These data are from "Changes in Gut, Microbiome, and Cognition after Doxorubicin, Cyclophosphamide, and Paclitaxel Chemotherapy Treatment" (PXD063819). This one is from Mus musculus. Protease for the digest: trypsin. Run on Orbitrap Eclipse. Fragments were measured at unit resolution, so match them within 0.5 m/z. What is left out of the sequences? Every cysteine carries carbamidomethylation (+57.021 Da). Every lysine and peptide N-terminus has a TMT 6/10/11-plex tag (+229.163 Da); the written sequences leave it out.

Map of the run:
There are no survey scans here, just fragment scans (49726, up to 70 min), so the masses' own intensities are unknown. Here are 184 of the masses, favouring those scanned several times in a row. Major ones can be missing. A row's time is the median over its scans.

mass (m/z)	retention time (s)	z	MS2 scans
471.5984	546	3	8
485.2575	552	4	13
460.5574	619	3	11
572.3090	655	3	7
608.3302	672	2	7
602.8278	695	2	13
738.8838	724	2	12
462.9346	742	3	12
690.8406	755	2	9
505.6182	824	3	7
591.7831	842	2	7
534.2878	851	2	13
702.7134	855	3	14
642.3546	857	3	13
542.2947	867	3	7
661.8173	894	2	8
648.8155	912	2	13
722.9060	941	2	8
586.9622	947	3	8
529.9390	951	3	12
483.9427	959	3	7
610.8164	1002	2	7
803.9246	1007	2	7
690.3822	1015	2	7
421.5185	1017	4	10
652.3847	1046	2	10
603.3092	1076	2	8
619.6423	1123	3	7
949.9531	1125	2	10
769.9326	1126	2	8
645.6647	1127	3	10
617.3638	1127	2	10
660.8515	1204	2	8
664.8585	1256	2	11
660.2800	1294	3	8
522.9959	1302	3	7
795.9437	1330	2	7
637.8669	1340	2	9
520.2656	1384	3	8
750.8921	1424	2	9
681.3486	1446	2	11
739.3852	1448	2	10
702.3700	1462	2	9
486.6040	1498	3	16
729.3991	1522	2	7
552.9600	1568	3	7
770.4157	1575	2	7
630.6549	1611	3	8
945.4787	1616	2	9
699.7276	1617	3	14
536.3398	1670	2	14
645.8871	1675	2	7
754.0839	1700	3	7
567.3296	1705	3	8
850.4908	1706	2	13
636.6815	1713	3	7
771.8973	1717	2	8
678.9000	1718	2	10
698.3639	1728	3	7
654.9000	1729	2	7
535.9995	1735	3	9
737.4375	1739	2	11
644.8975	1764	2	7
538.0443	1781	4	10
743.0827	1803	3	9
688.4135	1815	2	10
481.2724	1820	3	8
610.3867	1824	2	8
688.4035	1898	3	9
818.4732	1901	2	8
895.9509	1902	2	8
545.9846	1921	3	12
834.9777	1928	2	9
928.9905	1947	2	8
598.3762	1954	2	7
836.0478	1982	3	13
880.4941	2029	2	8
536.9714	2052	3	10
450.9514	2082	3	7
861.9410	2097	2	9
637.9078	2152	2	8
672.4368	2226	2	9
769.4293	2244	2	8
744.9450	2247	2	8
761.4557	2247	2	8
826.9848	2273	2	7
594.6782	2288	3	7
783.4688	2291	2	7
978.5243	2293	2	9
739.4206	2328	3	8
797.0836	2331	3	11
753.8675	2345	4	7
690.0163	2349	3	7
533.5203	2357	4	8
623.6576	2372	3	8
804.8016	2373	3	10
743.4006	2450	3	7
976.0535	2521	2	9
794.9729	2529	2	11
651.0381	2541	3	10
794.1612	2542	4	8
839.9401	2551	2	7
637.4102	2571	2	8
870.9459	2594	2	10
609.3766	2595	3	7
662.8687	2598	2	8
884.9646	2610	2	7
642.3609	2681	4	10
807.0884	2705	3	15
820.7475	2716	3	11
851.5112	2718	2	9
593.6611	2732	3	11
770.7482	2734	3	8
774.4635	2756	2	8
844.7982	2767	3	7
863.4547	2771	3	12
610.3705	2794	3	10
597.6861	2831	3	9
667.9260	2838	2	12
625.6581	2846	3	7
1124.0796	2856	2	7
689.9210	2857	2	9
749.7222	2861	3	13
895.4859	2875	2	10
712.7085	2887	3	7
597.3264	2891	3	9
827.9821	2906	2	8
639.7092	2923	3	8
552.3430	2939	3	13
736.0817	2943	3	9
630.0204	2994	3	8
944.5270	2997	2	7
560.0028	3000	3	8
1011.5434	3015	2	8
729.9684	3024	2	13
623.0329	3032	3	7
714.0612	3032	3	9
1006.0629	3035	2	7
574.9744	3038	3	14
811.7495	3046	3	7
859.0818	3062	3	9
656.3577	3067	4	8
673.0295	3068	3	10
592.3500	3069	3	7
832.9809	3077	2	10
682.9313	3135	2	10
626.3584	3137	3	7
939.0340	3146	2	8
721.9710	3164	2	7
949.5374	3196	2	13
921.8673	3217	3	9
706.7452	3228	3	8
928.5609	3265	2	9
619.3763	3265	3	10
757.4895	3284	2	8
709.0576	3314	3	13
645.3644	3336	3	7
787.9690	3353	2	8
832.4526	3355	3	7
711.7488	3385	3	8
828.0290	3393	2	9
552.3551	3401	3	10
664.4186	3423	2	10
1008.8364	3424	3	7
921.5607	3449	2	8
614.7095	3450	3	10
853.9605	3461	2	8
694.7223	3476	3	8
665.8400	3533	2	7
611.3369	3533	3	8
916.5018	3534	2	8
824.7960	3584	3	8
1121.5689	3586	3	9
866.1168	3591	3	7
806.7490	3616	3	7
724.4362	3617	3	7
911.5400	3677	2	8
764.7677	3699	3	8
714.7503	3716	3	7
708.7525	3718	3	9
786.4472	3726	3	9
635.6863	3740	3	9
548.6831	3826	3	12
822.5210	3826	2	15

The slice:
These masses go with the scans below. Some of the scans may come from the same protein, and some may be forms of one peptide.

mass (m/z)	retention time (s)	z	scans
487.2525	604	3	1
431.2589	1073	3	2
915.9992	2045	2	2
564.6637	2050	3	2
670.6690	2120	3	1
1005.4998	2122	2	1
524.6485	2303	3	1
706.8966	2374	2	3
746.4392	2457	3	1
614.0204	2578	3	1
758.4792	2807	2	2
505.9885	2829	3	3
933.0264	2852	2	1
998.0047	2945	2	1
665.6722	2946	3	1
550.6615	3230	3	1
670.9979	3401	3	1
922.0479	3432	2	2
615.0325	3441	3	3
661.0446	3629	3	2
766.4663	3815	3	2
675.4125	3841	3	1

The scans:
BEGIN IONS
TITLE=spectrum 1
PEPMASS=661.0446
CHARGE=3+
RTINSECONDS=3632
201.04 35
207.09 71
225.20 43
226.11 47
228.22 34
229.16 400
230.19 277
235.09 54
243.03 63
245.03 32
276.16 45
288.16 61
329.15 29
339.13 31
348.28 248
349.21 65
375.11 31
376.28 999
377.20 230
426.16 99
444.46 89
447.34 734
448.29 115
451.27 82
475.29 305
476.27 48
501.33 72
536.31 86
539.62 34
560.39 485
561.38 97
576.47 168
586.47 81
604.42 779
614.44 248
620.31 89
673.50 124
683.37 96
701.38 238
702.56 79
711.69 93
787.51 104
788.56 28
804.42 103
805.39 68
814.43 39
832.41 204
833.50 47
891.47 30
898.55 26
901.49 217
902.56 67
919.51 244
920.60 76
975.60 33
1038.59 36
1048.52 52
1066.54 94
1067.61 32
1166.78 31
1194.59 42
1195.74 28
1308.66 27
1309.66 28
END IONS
Top hit: VDGISMSFQNLLAK 0.99
From: AP-3 complex subunit delta-1 (Ap3d1, O54774)
Assignments:
mz,ion
376.28,y1
447.34,y2
560.39,y3
614.44,b4
919.51,b7
701.38,b5
377.20,y1 isotope
901.49,b7-H2O
832.41,b6
673.50,y4
448.29,y2 isotope
787.51,y5
804.42,a6
426.16,b2-H2O
561.38,y3 isotope
683.37,b5-H2O
1066.54,b8
711.69,b11²⁺
451.27,b7-H2O²⁺
586.47,a4
920.60,b7 isotope
501.33,b3
902.56,b7-H2O isotope
1048.52,b8-H2O
833.50,b6 isotope
1194.59,b9
814.43,b6-H2O
1067.61,b8 isotope
329.15,b1
788.56,y5 isotope
1195.74,b9 isotope
1308.66,b10
898.55,y6-NH3

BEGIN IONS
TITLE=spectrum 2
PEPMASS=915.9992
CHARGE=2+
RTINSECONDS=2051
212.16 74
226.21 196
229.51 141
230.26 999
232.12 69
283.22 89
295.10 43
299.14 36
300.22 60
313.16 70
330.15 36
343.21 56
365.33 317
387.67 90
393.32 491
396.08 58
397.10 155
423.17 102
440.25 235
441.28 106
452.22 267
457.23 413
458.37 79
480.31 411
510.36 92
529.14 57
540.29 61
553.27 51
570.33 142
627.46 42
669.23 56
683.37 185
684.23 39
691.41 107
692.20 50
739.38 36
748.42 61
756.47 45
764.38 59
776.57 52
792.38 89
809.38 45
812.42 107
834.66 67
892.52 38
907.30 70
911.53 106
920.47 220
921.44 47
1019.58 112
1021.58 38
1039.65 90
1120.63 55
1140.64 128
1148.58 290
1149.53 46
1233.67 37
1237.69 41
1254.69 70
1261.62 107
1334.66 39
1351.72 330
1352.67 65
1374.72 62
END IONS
Top hit: YSPNTQVEILPQGR 0.99
From: Macrophage-capping protein (Capg, Q99LB4)
Assignments:
mz,ion
393.32,b1
457.23,y4
480.31,b2
1351.72,y12
365.33,a1
1148.58,b8
452.22,a2
440.25,y4-NH3
920.47,b6
683.37,y6
570.33,y5
1140.64,y10
1019.58,b7
691.41,b4
1261.62,b9
812.42,y7
911.53,y8
1039.65,y9
792.38,b5
458.37,y4 isotope
1254.69,y11
232.12,y2
1352.67,y12 isotope
1374.72,b10
764.38,a5
343.21,y3-NH3
1120.63,a8
553.27,y5-NH3
921.44,b6 isotope
1149.53,b8 isotope
1237.69,y11-NH3
1334.66,y12-NH3
684.23,y6 isotope
1021.58,y9-H2O
892.52,a6
1233.67,a9

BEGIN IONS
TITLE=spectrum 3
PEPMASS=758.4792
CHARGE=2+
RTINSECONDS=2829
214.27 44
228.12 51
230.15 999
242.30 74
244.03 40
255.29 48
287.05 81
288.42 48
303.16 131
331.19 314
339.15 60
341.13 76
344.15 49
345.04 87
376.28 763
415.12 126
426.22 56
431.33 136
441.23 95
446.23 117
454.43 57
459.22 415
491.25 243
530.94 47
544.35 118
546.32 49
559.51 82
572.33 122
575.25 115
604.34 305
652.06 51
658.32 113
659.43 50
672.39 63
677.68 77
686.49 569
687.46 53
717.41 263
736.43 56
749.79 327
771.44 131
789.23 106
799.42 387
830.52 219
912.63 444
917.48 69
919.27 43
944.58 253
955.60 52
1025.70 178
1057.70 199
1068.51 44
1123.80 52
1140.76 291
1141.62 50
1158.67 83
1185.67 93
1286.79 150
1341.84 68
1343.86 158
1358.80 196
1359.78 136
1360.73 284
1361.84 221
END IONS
Top hit: TQLNLLLDK 0.99
From: Unconventional myosin-VI (Myo6, Q64331)
Assignments:
mz,ion
376.28,y1
686.49,b4
912.63,b6
459.22,b2
799.42,b5
749.79,precursor-H2O²⁺
331.19,b1
604.34,y3
1140.76,b8
717.41,y4
944.58,y6
491.25,y2
830.52,y5
1057.70,y7
1025.70,b7
431.33,a2
303.16,a1
771.44,a5
572.33,b3
544.35,a3
441.23,b2-H2O
1185.67,y8
687.46,b4 isotope
1141.62,b8 isotope

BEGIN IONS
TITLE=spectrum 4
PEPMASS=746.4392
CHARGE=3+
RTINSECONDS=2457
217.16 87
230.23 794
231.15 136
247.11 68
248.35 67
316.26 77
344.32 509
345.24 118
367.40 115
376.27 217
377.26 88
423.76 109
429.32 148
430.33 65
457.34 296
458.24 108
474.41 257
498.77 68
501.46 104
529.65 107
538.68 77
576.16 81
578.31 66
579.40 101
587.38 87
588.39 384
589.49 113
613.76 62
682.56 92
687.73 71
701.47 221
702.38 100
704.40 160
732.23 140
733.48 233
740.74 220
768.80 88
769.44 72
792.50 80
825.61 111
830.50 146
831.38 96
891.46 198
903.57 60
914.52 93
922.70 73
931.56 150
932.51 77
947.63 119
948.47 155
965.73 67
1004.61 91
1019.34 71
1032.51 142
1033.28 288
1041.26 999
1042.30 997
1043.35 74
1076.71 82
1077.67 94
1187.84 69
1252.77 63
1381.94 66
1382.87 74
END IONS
Top hit: NLMIETTEETIKK 0.99
From: RNA-binding protein 47 (Rbm47, Q91WT8)
Assignments:
mz,ion
344.32,b1
588.39,b3
457.34,b2
474.41,y4²⁺
733.48,y2
701.47,b4
740.74,precursor-H2O³⁺
376.27,y1
891.46,y11²⁺
704.40,y8²⁺
931.56,b6 or b12²⁺
429.32,a2
830.50,b5
1032.51,b7
947.63,y4 or y12²⁺
367.40,y2²⁺
589.49,b3 isotope
825.61,y10²⁺
423.76,y3²⁺
458.24,b2 isotope
702.38,b4 isotope
831.38,b5 isotope
914.52,b6-NH3
768.80,y9²⁺
1076.71,y5
316.26,a1
922.70,b12-H2O²⁺
1187.84,y6-H2O

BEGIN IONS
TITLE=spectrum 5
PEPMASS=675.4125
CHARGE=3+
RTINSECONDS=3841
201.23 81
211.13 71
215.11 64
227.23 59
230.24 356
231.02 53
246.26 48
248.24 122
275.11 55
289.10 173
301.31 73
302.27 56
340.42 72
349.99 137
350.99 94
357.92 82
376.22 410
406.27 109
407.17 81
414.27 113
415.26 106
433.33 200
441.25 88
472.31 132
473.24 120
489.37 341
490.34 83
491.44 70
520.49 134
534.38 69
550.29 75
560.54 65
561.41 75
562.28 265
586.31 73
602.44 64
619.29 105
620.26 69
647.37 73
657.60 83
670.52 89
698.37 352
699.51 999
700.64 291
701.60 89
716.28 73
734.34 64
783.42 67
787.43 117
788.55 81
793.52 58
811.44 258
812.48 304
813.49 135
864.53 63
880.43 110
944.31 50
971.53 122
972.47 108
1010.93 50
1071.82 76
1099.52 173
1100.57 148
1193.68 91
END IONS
Top hit: LEPELCQILPLLK 0.99
From: Toll-like receptor 3 (Tlr3, Q99MB1)
Assignments:
mz,ion
699.51,y4
376.22,y1
698.37,b4
489.37,y2
812.48,y5
700.64,y4 isotope
811.44,b5
1099.52,b7
1100.57,b7 isotope
813.49,y5 isotope
472.31,b2
971.53,b6
490.34,y2 isotope
550.29,b7²⁺
783.42,a5
602.44,y3
793.52,b5-H2O

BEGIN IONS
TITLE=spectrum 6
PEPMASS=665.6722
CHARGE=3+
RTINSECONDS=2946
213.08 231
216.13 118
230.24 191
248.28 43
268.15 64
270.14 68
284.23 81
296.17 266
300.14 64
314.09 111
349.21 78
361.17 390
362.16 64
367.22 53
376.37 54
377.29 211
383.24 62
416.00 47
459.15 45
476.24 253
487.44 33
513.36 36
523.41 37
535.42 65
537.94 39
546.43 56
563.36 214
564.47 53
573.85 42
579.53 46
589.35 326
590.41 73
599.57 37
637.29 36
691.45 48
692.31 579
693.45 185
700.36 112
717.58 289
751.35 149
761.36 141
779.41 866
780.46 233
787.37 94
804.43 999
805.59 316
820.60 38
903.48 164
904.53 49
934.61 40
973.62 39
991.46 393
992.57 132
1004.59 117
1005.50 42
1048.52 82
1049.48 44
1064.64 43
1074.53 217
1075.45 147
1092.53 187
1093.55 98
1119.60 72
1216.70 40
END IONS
Top hit: FWESPDTVSQLDSVR 0.99
From: SWI/SNF complex subunit SMARCC1 (Smarcc1, P97496)
Assignments:
mz,ion
804.43,y7
779.41,b4
692.31,b3
991.46,b6
361.17,y3
589.35,y5
805.59,y7 isotope
476.24,y4
780.46,b4 isotope
1074.53,b7-H2O
563.36,b2
377.29,b1
1092.53,b7
693.45,b3 isotope
903.48,y8
751.35,b11-H2O²⁺ or a4
1075.45,b7-H2O isotope
761.36,b4-H2O
992.57,b6 isotope
1004.59,y9
700.36,y6-NH3
1093.55,b7 isotope
787.37,y7-NH3
349.21,a1
590.41,y5 isotope
1119.60,y10
535.42,a2
362.16,y3 isotope
564.47,b2 isotope
904.53,y8 isotope
459.15,y4-NH3
1005.50,y9 isotope
1216.70,y11
537.94,b7-H2O²⁺

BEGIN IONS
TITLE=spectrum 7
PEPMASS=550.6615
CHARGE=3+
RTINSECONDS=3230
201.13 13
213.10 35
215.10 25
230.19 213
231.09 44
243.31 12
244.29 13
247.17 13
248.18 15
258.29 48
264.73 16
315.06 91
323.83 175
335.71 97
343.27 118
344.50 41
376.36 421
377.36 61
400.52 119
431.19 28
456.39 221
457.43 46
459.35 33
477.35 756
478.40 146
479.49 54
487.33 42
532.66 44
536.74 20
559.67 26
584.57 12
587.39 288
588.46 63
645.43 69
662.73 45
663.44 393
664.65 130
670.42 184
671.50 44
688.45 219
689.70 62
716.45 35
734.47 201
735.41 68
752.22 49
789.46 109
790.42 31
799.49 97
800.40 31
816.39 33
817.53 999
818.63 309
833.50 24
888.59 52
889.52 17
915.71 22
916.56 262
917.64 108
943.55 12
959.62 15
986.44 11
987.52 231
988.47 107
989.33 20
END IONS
Top hit: LLMTEVAWTK 0.99
From: Insulin-degrading enzyme (Ide, Q9JHR7)
Assignments:
mz,ion
817.53,b5
477.35,y2
376.36,y1
663.44,y3
818.63,b5 isotope
587.39,b3 or b8²⁺
916.56,b6
987.52,b7
456.39,b2
688.45,b4
734.47,y4
670.42,b4-H2O
478.40,y2 isotope
400.52,b5-H2O²⁺
343.27,b1
917.64,b6 isotope
988.47,b7 isotope
799.49,b5-H2O
735.41,y4 isotope
377.36,y1 isotope
457.43,b2 isotope
671.50,b4-H2O isotope
716.45,y4-H2O
459.35,y2-H2O
800.40,b5-H2O isotope
833.50,y5

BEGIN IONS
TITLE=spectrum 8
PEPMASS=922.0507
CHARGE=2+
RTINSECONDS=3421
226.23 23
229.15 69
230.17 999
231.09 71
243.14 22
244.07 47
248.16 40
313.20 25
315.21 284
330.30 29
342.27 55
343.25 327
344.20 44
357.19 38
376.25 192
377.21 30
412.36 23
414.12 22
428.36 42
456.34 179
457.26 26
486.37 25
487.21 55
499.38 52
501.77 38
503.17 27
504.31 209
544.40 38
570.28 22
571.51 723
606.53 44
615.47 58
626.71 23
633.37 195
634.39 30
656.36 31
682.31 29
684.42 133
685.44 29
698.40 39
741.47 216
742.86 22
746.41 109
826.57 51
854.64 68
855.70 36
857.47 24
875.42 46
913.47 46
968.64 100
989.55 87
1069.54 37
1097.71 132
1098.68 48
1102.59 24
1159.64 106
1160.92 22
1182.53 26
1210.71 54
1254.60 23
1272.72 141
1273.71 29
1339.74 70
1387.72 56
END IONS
Top hit: ILDLGLNEIEQK 0.99
From: Toll-like receptor 3 (Tlr3, Q99MB1)
Assignments:
mz,ion
571.51,b3 or y8-H2O²⁺
343.25,b1
315.21,a1
741.47,b5
504.31,y2
633.37,y3
376.25,y1
456.34,b2
1272.72,y9
684.42,b4
1097.71,b8
746.41,y4
1159.64,y8
968.64,b7
989.55,y6
1339.74,b10
854.64,b6
1387.72,y10
1210.71,b9
826.57,a6
1098.68,b8 isotope
875.42,y5
428.36,a2
855.70,b6 isotope
656.36,a4
377.21,y1 isotope
634.39,y3 isotope
1273.71,y9 isotope
685.44,b4 isotope
457.26,b2 isotope
1102.59,y7
857.47,y5-H2O

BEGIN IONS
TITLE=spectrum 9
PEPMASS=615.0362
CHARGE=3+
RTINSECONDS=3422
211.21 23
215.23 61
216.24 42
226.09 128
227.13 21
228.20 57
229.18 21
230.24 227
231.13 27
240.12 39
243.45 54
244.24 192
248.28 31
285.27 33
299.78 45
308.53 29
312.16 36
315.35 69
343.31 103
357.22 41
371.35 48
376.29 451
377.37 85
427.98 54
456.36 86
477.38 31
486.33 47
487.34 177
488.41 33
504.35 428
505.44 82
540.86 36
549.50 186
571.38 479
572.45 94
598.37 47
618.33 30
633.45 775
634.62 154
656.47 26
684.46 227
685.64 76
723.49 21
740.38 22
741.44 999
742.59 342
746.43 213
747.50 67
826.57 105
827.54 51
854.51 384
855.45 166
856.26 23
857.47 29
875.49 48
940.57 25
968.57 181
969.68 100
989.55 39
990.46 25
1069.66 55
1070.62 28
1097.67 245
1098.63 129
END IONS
The same neutral mass as scan 8, in a different charge state and at about the same time. Recurring here: that scan's b7, b8, y1, y2, y3, y4, y5 and y6.
Top hit: ILDLGLNEIEQK 0.99
From: Toll-like receptor 3 (Tlr3, Q99MB1)
Assignments:
mz,ion
741.44,b5
633.45,y3
571.38,b3
376.29,y1
504.35,y2
854.51,b6
742.59,b5 isotope
1097.67,b8
684.46,b4
746.43,y4
549.50,b8²⁺
968.57,b7
487.34,y2-NH3
855.45,b6 isotope
634.62,y3 isotope
1098.63,b8 isotope
343.31,b1
969.68,b7 isotope
572.45,b3 isotope
456.36,b2
377.37,y1 isotope
505.44,y2 isotope
685.64,b4 isotope
315.35,a1
747.50,y4 isotope
427.98,b6²⁺
875.49,y5
989.55,y6
488.41,y2-NH3 isotope
857.47,y5-H2O
656.47,a4
990.46,y6 isotope
723.49,b5-H2O

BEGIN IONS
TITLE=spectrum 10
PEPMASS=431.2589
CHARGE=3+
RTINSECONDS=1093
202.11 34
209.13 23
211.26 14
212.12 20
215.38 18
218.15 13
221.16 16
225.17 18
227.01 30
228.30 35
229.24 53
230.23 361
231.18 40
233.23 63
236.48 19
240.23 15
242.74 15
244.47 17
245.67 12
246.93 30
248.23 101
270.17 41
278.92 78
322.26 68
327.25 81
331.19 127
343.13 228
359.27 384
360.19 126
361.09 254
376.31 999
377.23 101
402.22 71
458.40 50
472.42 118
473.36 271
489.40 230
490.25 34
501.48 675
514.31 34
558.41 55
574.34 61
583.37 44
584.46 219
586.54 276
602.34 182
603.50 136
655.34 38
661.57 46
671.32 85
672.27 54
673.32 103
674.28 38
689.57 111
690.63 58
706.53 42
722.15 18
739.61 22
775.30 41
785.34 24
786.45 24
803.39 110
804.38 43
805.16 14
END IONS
Top hit: EAATSNLK 0.99
From: Serine/threonine-protein phosphatase 2A 65 kDa regulatory subunit A alpha isoform (Ppp2r1a, Q76MZ3)
Assignments:
mz,ion
376.31,y1
501.48,b3
359.27,b1
473.36,a3
489.40,y2
602.34,b4
331.19,a1
360.19,b1 isotope
472.42,y2-NH3
803.39,b6
377.23,y1 isotope
804.38,b6 isotope
490.25,y2 isotope

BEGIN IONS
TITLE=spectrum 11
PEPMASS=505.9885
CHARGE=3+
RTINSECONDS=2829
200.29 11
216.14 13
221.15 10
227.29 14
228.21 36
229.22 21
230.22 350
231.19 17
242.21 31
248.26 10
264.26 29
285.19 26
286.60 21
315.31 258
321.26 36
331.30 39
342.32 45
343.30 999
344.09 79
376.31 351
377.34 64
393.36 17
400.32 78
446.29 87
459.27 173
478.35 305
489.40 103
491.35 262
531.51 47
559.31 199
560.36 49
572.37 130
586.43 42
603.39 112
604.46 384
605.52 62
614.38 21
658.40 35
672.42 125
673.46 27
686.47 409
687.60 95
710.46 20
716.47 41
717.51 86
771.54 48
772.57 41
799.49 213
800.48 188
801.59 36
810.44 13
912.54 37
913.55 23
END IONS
Same neutral mass as scan 3, in a different charge state and at about the same time. The peaks in common include that scan's b3, b4, b5, b6, y1, y2, y3 and y4.
Top hit: TQLNLLLDK 0.99
From: Unconventional myosin-VI (Myo6, Q64331)
Assignments:
mz,ion
686.47,b4
604.46,y3
376.31,y1
230.22,b2²⁺
491.35,y2
799.49,b5
459.27,b2
572.37,b3
687.60,b4 isotope
717.51,y4
400.32,b5²⁺
377.34,y1 isotope
605.52,y3 isotope
586.43,y3-H2O
331.30,b1
912.54,b6
913.55,b6 isotope

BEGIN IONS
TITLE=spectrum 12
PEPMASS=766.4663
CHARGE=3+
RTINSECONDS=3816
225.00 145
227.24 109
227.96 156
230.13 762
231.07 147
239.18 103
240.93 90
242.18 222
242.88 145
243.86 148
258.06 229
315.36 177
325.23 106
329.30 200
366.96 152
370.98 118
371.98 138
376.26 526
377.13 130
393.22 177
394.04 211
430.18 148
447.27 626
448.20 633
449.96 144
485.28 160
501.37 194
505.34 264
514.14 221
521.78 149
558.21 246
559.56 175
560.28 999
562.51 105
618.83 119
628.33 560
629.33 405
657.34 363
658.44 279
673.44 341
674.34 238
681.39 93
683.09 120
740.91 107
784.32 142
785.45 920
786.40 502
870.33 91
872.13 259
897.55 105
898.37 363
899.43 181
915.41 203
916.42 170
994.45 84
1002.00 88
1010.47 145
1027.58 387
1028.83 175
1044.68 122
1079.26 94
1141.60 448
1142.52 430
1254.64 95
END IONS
Top hit: LGTGVQLENLQELLLAK 0.99
From: Toll-like receptor 3 (Tlr3, Q99MB1)
Assignments:
mz,ion
560.28,y3
785.45,b6
447.27,y2
628.33,b10²⁺
376.26,y1
786.40,b6 isotope
1141.60,b9
1027.58,b8
657.34,b5
673.44,y4
505.34,b8-H2O²⁺
558.21,b4
915.41,y6
501.37,b3
430.18,y2-NH3
377.13,y1 isotope
618.83,b10-H2O²⁺
562.51,b9-H2O²⁺
897.55,y6-H2O
1254.64,b10
870.33,y13²⁺

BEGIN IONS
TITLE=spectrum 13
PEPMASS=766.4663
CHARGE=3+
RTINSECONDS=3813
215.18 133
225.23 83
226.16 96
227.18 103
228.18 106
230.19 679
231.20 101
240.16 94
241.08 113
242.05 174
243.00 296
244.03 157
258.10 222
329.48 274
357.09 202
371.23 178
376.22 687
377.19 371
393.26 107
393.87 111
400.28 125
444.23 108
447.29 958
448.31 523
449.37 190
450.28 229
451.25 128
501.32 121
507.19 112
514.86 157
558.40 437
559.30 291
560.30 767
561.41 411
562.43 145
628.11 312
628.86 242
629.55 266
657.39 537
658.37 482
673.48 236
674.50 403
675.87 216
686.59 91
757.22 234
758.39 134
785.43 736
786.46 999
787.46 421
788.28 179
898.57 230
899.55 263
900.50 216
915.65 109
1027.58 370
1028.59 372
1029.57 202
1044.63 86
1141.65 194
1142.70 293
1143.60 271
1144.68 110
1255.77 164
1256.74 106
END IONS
The same precursor as scan 12 and at about the same time. Recurring here: scan 12's b8, b9, b10²⁺, y1, y2, y3, y4 and y6.
Top hit: LGTGVQLENLQELLLAK 0.99
From: Toll-like receptor 3 (Tlr3, Q99MB1)
Assignments:
mz,ion
786.46,y5
447.29,y2
560.30,y3
785.43,b6
376.22,y1
657.39,b5
558.40,b4
787.46,y5 isotope
1027.58,b8
628.11,b10²⁺
673.48,y4
757.22,y11²⁺
898.57,b7
1141.65,b9
400.28,b2
501.32,b3
393.87,y5²⁺
915.65,y6

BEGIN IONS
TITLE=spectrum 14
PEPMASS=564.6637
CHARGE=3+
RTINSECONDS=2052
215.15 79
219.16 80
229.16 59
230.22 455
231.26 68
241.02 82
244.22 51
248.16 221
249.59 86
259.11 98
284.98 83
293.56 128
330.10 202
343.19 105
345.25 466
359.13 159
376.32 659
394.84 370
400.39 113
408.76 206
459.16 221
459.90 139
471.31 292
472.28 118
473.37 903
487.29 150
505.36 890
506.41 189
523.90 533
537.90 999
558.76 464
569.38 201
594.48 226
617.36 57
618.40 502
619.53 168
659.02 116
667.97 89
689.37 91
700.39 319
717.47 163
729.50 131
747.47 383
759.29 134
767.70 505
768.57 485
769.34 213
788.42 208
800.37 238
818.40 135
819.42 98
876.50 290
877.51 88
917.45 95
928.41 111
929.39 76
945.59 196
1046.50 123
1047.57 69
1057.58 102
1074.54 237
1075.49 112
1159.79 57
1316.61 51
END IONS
Top hit: RISMVEELEK 0.99
From: Lysine--tRNA ligase (Kars1, Q99MN1)
Assignments:
mz,ion
537.90,b7²⁺
473.37,b6²⁺
505.36,y2
376.32,y1
618.40,y3
558.76,precursor-H2O³⁺
747.47,y4
700.39,b4-NH3
471.31,a2
876.50,y5
1074.54,b7
594.48,b8²⁺
408.76,b5²⁺
569.38,b3-NH3
945.59,b6
506.41,y2 isotope
619.53,y3 isotope
717.47,b4
487.29,y2-H2O
729.50,y4-H2O
659.02,b9²⁺
1075.49,b7 isotope
1057.58,b7-NH3
877.51,y5 isotope
244.22,y2-H2O²⁺
1316.61,b9

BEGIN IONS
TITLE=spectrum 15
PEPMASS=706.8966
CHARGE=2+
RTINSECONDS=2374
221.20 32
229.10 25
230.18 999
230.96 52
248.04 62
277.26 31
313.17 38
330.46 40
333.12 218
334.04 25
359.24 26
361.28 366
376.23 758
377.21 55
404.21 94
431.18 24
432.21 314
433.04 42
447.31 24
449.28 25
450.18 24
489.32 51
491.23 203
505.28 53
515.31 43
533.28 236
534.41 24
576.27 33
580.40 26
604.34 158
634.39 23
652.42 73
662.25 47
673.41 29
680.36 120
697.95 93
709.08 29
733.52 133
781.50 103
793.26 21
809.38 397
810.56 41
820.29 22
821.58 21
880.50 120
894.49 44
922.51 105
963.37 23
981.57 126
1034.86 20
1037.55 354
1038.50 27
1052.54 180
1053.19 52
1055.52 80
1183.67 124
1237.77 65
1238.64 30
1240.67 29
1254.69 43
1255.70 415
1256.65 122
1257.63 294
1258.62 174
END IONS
Top hit: MATFEIDK 0.99
From: Insulin-degrading enzyme (Ide, Q9JHR7)
Assignments:
mz,ion
376.23,y1
809.38,b5
361.28,b1
1037.55,b7
432.21,b2
533.28,b3
333.12,a1
491.23,y2 or y6²⁺
1052.54,y7
604.34,y3
733.52,y4
981.57,y6
680.36,b4
880.50,y5
922.51,b6
781.50,a5
404.21,a2
697.95,precursor-H2O²⁺
652.42,a4
377.21,y1 isotope
505.28,a3
662.25,b4-H2O
894.49,a6
515.31,b3-H2O
433.04,b2 isotope
810.56,b5 isotope
1038.50,b7 isotope
359.24,y1-NH3
534.41,b3 isotope

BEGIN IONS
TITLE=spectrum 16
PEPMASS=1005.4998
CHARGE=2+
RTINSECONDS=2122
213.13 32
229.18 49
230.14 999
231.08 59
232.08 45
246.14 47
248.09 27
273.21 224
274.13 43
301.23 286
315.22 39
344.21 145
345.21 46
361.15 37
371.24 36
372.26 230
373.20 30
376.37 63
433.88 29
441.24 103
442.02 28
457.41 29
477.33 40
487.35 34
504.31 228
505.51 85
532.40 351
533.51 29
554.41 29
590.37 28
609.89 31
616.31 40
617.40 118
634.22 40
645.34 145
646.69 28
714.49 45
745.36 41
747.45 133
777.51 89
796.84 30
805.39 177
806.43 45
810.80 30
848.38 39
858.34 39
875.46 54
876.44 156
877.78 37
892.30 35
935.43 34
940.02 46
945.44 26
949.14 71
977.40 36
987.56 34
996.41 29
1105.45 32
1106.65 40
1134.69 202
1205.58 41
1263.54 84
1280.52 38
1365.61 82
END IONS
Top hit: AACICAEEEKEEL 0.99
From: Group XIIB secretory phospholipase A2-like protein (Pla2g12b, Q99P27)
Assignments:
mz,ion
532.40,b3
301.23,b1
372.26,b2
504.31,a3
273.21,a1
1134.69,y7
805.39,b5
876.44,b6 or y5
344.21,a2
645.34,b4
747.45,y4
617.40,a4
777.51,a5
1263.54,b9
1365.61,y9
806.43,b5 isotope
1205.58,y8
533.51,b3 isotope

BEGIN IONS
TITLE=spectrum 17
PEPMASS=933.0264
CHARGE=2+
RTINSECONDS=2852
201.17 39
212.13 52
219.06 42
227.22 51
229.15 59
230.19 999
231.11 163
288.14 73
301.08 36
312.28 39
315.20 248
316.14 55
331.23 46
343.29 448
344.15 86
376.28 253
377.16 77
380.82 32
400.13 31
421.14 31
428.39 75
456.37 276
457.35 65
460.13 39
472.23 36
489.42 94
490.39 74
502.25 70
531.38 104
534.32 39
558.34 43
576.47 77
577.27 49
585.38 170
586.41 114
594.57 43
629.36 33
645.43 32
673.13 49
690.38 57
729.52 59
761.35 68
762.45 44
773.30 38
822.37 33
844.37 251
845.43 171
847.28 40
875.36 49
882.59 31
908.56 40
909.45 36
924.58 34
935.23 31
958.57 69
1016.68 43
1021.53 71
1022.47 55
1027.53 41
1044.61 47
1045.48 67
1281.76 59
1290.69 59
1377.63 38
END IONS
Top hit: LLESGDLSMNSIK 0.99
From: AP-3 complex subunit delta-1 (Ap3d1, O54774)
Assignments:
mz,ion
343.29,b1
456.37,b2
376.28,y1
844.37,b6
315.20,a1
845.43,b6 isotope
585.38,b3
489.42,y2
377.16,y1 isotope
576.47,y3
428.39,a2
1021.53,y7
457.35,b2 isotope
729.52,b5
690.38,y4
1022.47,y7 isotope
1044.61,b8
558.34,y3-H2O
908.56,y6

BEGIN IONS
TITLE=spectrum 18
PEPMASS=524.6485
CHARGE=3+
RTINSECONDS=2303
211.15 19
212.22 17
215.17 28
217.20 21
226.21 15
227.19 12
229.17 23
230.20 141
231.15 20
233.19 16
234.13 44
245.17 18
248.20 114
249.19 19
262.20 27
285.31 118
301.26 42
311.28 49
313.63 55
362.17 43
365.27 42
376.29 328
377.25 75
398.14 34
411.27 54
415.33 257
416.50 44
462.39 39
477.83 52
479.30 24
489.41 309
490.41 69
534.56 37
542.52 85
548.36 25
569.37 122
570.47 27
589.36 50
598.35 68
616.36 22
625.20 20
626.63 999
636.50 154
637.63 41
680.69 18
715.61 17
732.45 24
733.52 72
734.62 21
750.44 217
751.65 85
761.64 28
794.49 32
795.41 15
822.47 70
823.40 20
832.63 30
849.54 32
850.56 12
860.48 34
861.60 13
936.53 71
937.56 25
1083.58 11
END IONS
Top hit: ANPGGPVNFLK 0.99
From: Toll-like receptor 3 (Tlr3, Q99MB1)
Assignments:
mz,ion
376.29,y1
489.41,y2
415.33,b2
750.44,y4
636.50,y3
569.37,b4
285.31,b4²⁺
542.52,b9²⁺
377.25,y1 isotope
733.52,y4-NH3
936.53,b8
822.47,b7
490.41,y2 isotope
416.50,b2 isotope
301.26,b1
637.63,y3 isotope
849.54,y5
570.47,b4 isotope
937.56,b8 isotope
734.62,y4-NH3 isotope
823.40,b7 isotope
850.56,y5 isotope
1083.58,b9

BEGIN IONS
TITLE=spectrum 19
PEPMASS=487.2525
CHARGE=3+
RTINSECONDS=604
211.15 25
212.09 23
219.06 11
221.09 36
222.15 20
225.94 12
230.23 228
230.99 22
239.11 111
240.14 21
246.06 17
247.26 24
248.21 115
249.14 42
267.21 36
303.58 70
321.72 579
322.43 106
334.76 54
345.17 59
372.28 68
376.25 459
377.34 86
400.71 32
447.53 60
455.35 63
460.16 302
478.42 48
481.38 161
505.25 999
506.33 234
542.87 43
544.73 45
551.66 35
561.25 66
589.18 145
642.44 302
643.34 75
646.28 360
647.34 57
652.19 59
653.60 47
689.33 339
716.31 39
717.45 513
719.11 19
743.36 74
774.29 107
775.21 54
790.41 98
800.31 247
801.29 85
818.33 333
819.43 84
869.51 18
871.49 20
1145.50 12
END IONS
Top hit: DDEGATHEK 0.99
From: AP-3 complex subunit delta-1 (Ap3d1, O54774)
Assignments:
mz,ion
505.25,y2
321.72,y3²⁺
717.45,b5
376.25,y1
646.28,b4
818.33,b6
642.44,y3
460.16,b2
800.31,b6-H2O
506.33,y2 isotope
481.38,precursor-H2O³⁺
589.18,b3
377.34,y1 isotope
801.29,b6-H2O isotope
819.43,b6 isotope
643.34,y3 isotope
743.36,y4
372.28,y4²⁺
561.25,a3
345.17,b1
647.34,b4 isotope
478.42,b7²⁺
542.87,b8²⁺
400.71,b6-H2O²⁺
871.49,y6

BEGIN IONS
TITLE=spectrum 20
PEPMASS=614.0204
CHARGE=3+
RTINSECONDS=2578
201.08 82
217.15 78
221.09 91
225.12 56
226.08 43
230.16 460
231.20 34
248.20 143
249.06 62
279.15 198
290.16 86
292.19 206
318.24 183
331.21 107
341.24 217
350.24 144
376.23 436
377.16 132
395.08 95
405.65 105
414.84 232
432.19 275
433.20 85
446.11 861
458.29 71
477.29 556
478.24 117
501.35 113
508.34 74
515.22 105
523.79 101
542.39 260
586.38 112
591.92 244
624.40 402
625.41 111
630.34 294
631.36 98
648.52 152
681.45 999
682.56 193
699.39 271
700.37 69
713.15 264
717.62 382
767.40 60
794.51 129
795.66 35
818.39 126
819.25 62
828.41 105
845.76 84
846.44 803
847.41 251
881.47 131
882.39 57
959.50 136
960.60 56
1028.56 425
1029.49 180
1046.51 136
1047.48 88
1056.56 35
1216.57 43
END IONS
Top hit: TTPTSELSLGFTK 0.99
From: Macrophage-expressed gene 1 protein (Mpeg1, A1L314)
Assignments:
mz,ion
681.45,y4
846.44,b6
477.29,y2
376.23,y1
1028.56,b8-H2O
624.40,y3
630.34,b4
432.19,b2
699.39,b5-H2O
847.41,b6 isotope
414.84,b6-H2O²⁺
341.24,y4²⁺
1029.49,b8-H2O isotope
1046.51,b8
959.50,b7
377.16,y1 isotope
881.47,y6
794.51,y5
478.24,y2 isotope
501.35,a3
625.41,y3 isotope
331.21,b1
828.41,b6-H2O
523.79,b8²⁺
631.36,b4 isotope
1047.48,b8 isotope
433.20,b2 isotope
700.37,b5-H2O isotope
882.39,y6 isotope
960.60,b7 isotope
1216.57,b10
795.66,y5 isotope

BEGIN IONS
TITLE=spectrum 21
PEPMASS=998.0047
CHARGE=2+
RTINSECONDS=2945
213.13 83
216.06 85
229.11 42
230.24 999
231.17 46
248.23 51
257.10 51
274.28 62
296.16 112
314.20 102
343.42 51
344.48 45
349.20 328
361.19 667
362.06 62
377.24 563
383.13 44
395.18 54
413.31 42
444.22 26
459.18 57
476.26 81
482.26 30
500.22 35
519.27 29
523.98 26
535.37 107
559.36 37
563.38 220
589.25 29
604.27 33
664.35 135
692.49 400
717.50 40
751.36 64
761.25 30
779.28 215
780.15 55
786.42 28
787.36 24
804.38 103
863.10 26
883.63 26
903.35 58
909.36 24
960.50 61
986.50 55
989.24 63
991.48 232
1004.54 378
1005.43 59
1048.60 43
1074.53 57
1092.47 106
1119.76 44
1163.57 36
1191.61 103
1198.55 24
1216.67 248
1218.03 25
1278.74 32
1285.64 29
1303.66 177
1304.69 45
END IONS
The same neutral mass as scan 6, in a different charge state and at about the same time. Shared peaks include scan 6's b6, b7, y3, y4, y5, y7, y9 and y11.
Top hit: FWESPDTVSQLDSVR 0.99
From: SWI/SNF complex subunit SMARCC1 (Smarcc1, P97496)
Assignments:
mz,ion
361.19,y3
377.24,b1
692.49,b3
1004.54,y9
349.20,a1
1216.67,y11
991.48,b6
563.38,b2
779.28,b4
1303.66,y12
664.35,a3
535.37,a2
1092.47,b7
1191.61,b8
804.38,y7
476.26,y4
751.36,a4
362.06,y3 isotope
274.28,y2
1005.43,y9 isotope
459.18,y4-NH3
1074.53,b7-H2O
780.15,b4 isotope
986.50,y9-H2O
257.10,y2-NH3
1304.69,y12 isotope
717.50,y6
1163.57,a8
1278.74,b9
589.25,y5
1285.64,y12-H2O
786.42,y7-H2O
1198.55,y11-H2O

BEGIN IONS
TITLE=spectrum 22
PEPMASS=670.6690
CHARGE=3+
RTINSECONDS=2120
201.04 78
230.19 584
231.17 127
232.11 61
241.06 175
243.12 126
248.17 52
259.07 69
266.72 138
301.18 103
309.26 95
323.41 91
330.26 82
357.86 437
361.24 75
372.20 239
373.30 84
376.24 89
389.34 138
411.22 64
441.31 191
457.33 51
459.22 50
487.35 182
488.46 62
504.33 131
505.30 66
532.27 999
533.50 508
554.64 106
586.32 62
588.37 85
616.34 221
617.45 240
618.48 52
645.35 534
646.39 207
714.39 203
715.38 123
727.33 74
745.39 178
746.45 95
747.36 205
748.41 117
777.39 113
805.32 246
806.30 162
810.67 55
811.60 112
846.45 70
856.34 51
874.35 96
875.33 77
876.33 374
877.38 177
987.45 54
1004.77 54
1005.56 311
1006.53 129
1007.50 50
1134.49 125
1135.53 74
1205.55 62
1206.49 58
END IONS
Same neutral mass as scan 16, at another charge and at about the same time. Shared peaks include scan 16's b1, b2, b3, b4, b5, y4 and y8.
Top hit: AACICAEEEKEEL 0.99
From: Group XIIB secretory phospholipase A2-like protein (Pla2g12b, Q99P27)
Assignments:
mz,ion
532.27,b3
645.35,b4
876.33,b6 or y5
1005.56,y6
805.32,b5
372.20,b2
646.39,b4 isotope
747.36,y4
806.30,b5 isotope
266.72,b3²⁺
504.33,a3
1006.53,y6 isotope
243.12,y2-H2O
1134.49,y7 or b8
748.41,y4 isotope
777.39,a5
301.18,b1
373.30,b2 isotope
846.45,y12-H2O²⁺
1205.55,y8
1206.49,y8 isotope

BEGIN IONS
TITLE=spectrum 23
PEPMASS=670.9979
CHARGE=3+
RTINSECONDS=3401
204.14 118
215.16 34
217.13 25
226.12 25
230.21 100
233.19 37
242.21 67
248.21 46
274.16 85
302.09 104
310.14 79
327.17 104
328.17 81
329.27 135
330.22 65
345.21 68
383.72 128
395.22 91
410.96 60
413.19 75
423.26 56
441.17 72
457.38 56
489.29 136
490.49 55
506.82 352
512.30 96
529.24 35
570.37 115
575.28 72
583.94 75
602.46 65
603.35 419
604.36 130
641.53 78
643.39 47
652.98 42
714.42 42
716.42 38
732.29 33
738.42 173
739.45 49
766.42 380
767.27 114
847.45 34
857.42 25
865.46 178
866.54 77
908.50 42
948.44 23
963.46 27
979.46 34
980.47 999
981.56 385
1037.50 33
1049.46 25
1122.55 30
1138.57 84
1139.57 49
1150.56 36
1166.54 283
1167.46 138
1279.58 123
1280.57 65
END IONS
Top hit: VCNYVDWIQDTIAAN 0.99
From: Trypsin-5 (Try5, Q9QUK9)
Assignments:
mz,ion
980.47,b6
603.35,b3
981.56,b6 isotope
766.42,b4
1166.54,b7
865.46,b5
738.42,a4
1167.46,b7 isotope
489.29,y5 or b2
329.27,b1
604.36,y6
383.72,b4²⁺
1279.58,b8
204.14,y2
767.27,b4 isotope
302.09,b3²⁺
1138.57,a7
866.54,b5 isotope
583.94,b7²⁺
1280.57,b8 isotope
847.45,b5-H2O
732.29,y7
963.46,b6-NH3

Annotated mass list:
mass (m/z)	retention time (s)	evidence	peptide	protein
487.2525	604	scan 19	DDEGATHEK	Ap3d1
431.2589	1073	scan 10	EAATSNLK	Ppp2r1a
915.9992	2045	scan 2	YSPNTQVEILPQGR	Capg
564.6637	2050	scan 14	RISMVEELEK	Kars1
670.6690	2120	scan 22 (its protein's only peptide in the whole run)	AACICAEEEKEEL	Pla2g12b (rests on one peptide)
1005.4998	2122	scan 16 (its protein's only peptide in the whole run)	AACICAEEEKEEL	Pla2g12b (rests on one peptide)
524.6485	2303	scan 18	ANPGGPVNFLK	Tlr3
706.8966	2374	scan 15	MATFEIDK	Ide
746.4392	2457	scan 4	NLMIETTEETIKK	Rbm47
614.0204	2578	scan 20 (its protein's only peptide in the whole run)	TTPTSELSLGFTK	Mpeg1 (rests on one peptide)
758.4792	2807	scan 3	TQLNLLLDK	Myo6
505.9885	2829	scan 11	TQLNLLLDK	Myo6
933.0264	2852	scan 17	LLESGDLSMNSIK	Ap3d1
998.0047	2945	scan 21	FWESPDTVSQLDSVR	Smarcc1
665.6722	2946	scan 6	FWESPDTVSQLDSVR	Smarcc1
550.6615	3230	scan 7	LLMTEVAWTK	Ide
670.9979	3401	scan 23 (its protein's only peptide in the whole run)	VCNYVDWIQDTIAAN	Try5 (rests on one peptide)
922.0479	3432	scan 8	ILDLGLNEIEQK	Tlr3
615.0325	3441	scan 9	ILDLGLNEIEQK	Tlr3
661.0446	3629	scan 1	VDGISMSFQNLLAK	Ap3d1
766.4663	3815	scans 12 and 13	LGTGVQLENLQELLLAK	Tlr3
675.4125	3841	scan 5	LEPELCQILPLLK	Tlr3

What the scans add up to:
- Scans 1, 17 and 19: 3 peptides of AP-3 complex subunit delta-1 (Ap3d1, O54774). These scans cover residues 1073-1081 and 1107-1133 of its 1199 residues.
- Scans 5, 8, 9, 12, 13 and 18: 4 peptides of Toll-like receptor 3 (Tlr3, Q99MB1). These scans cover residues 91-103, 165-181, 436-447 and 550-560 of its 905 residues.
- Scans 7 and 15: 2 peptides of Insulin-degrading enzyme (Ide, Q9JHR7). These scans cover residues 649-656 and 688-697 of its 1019 residues.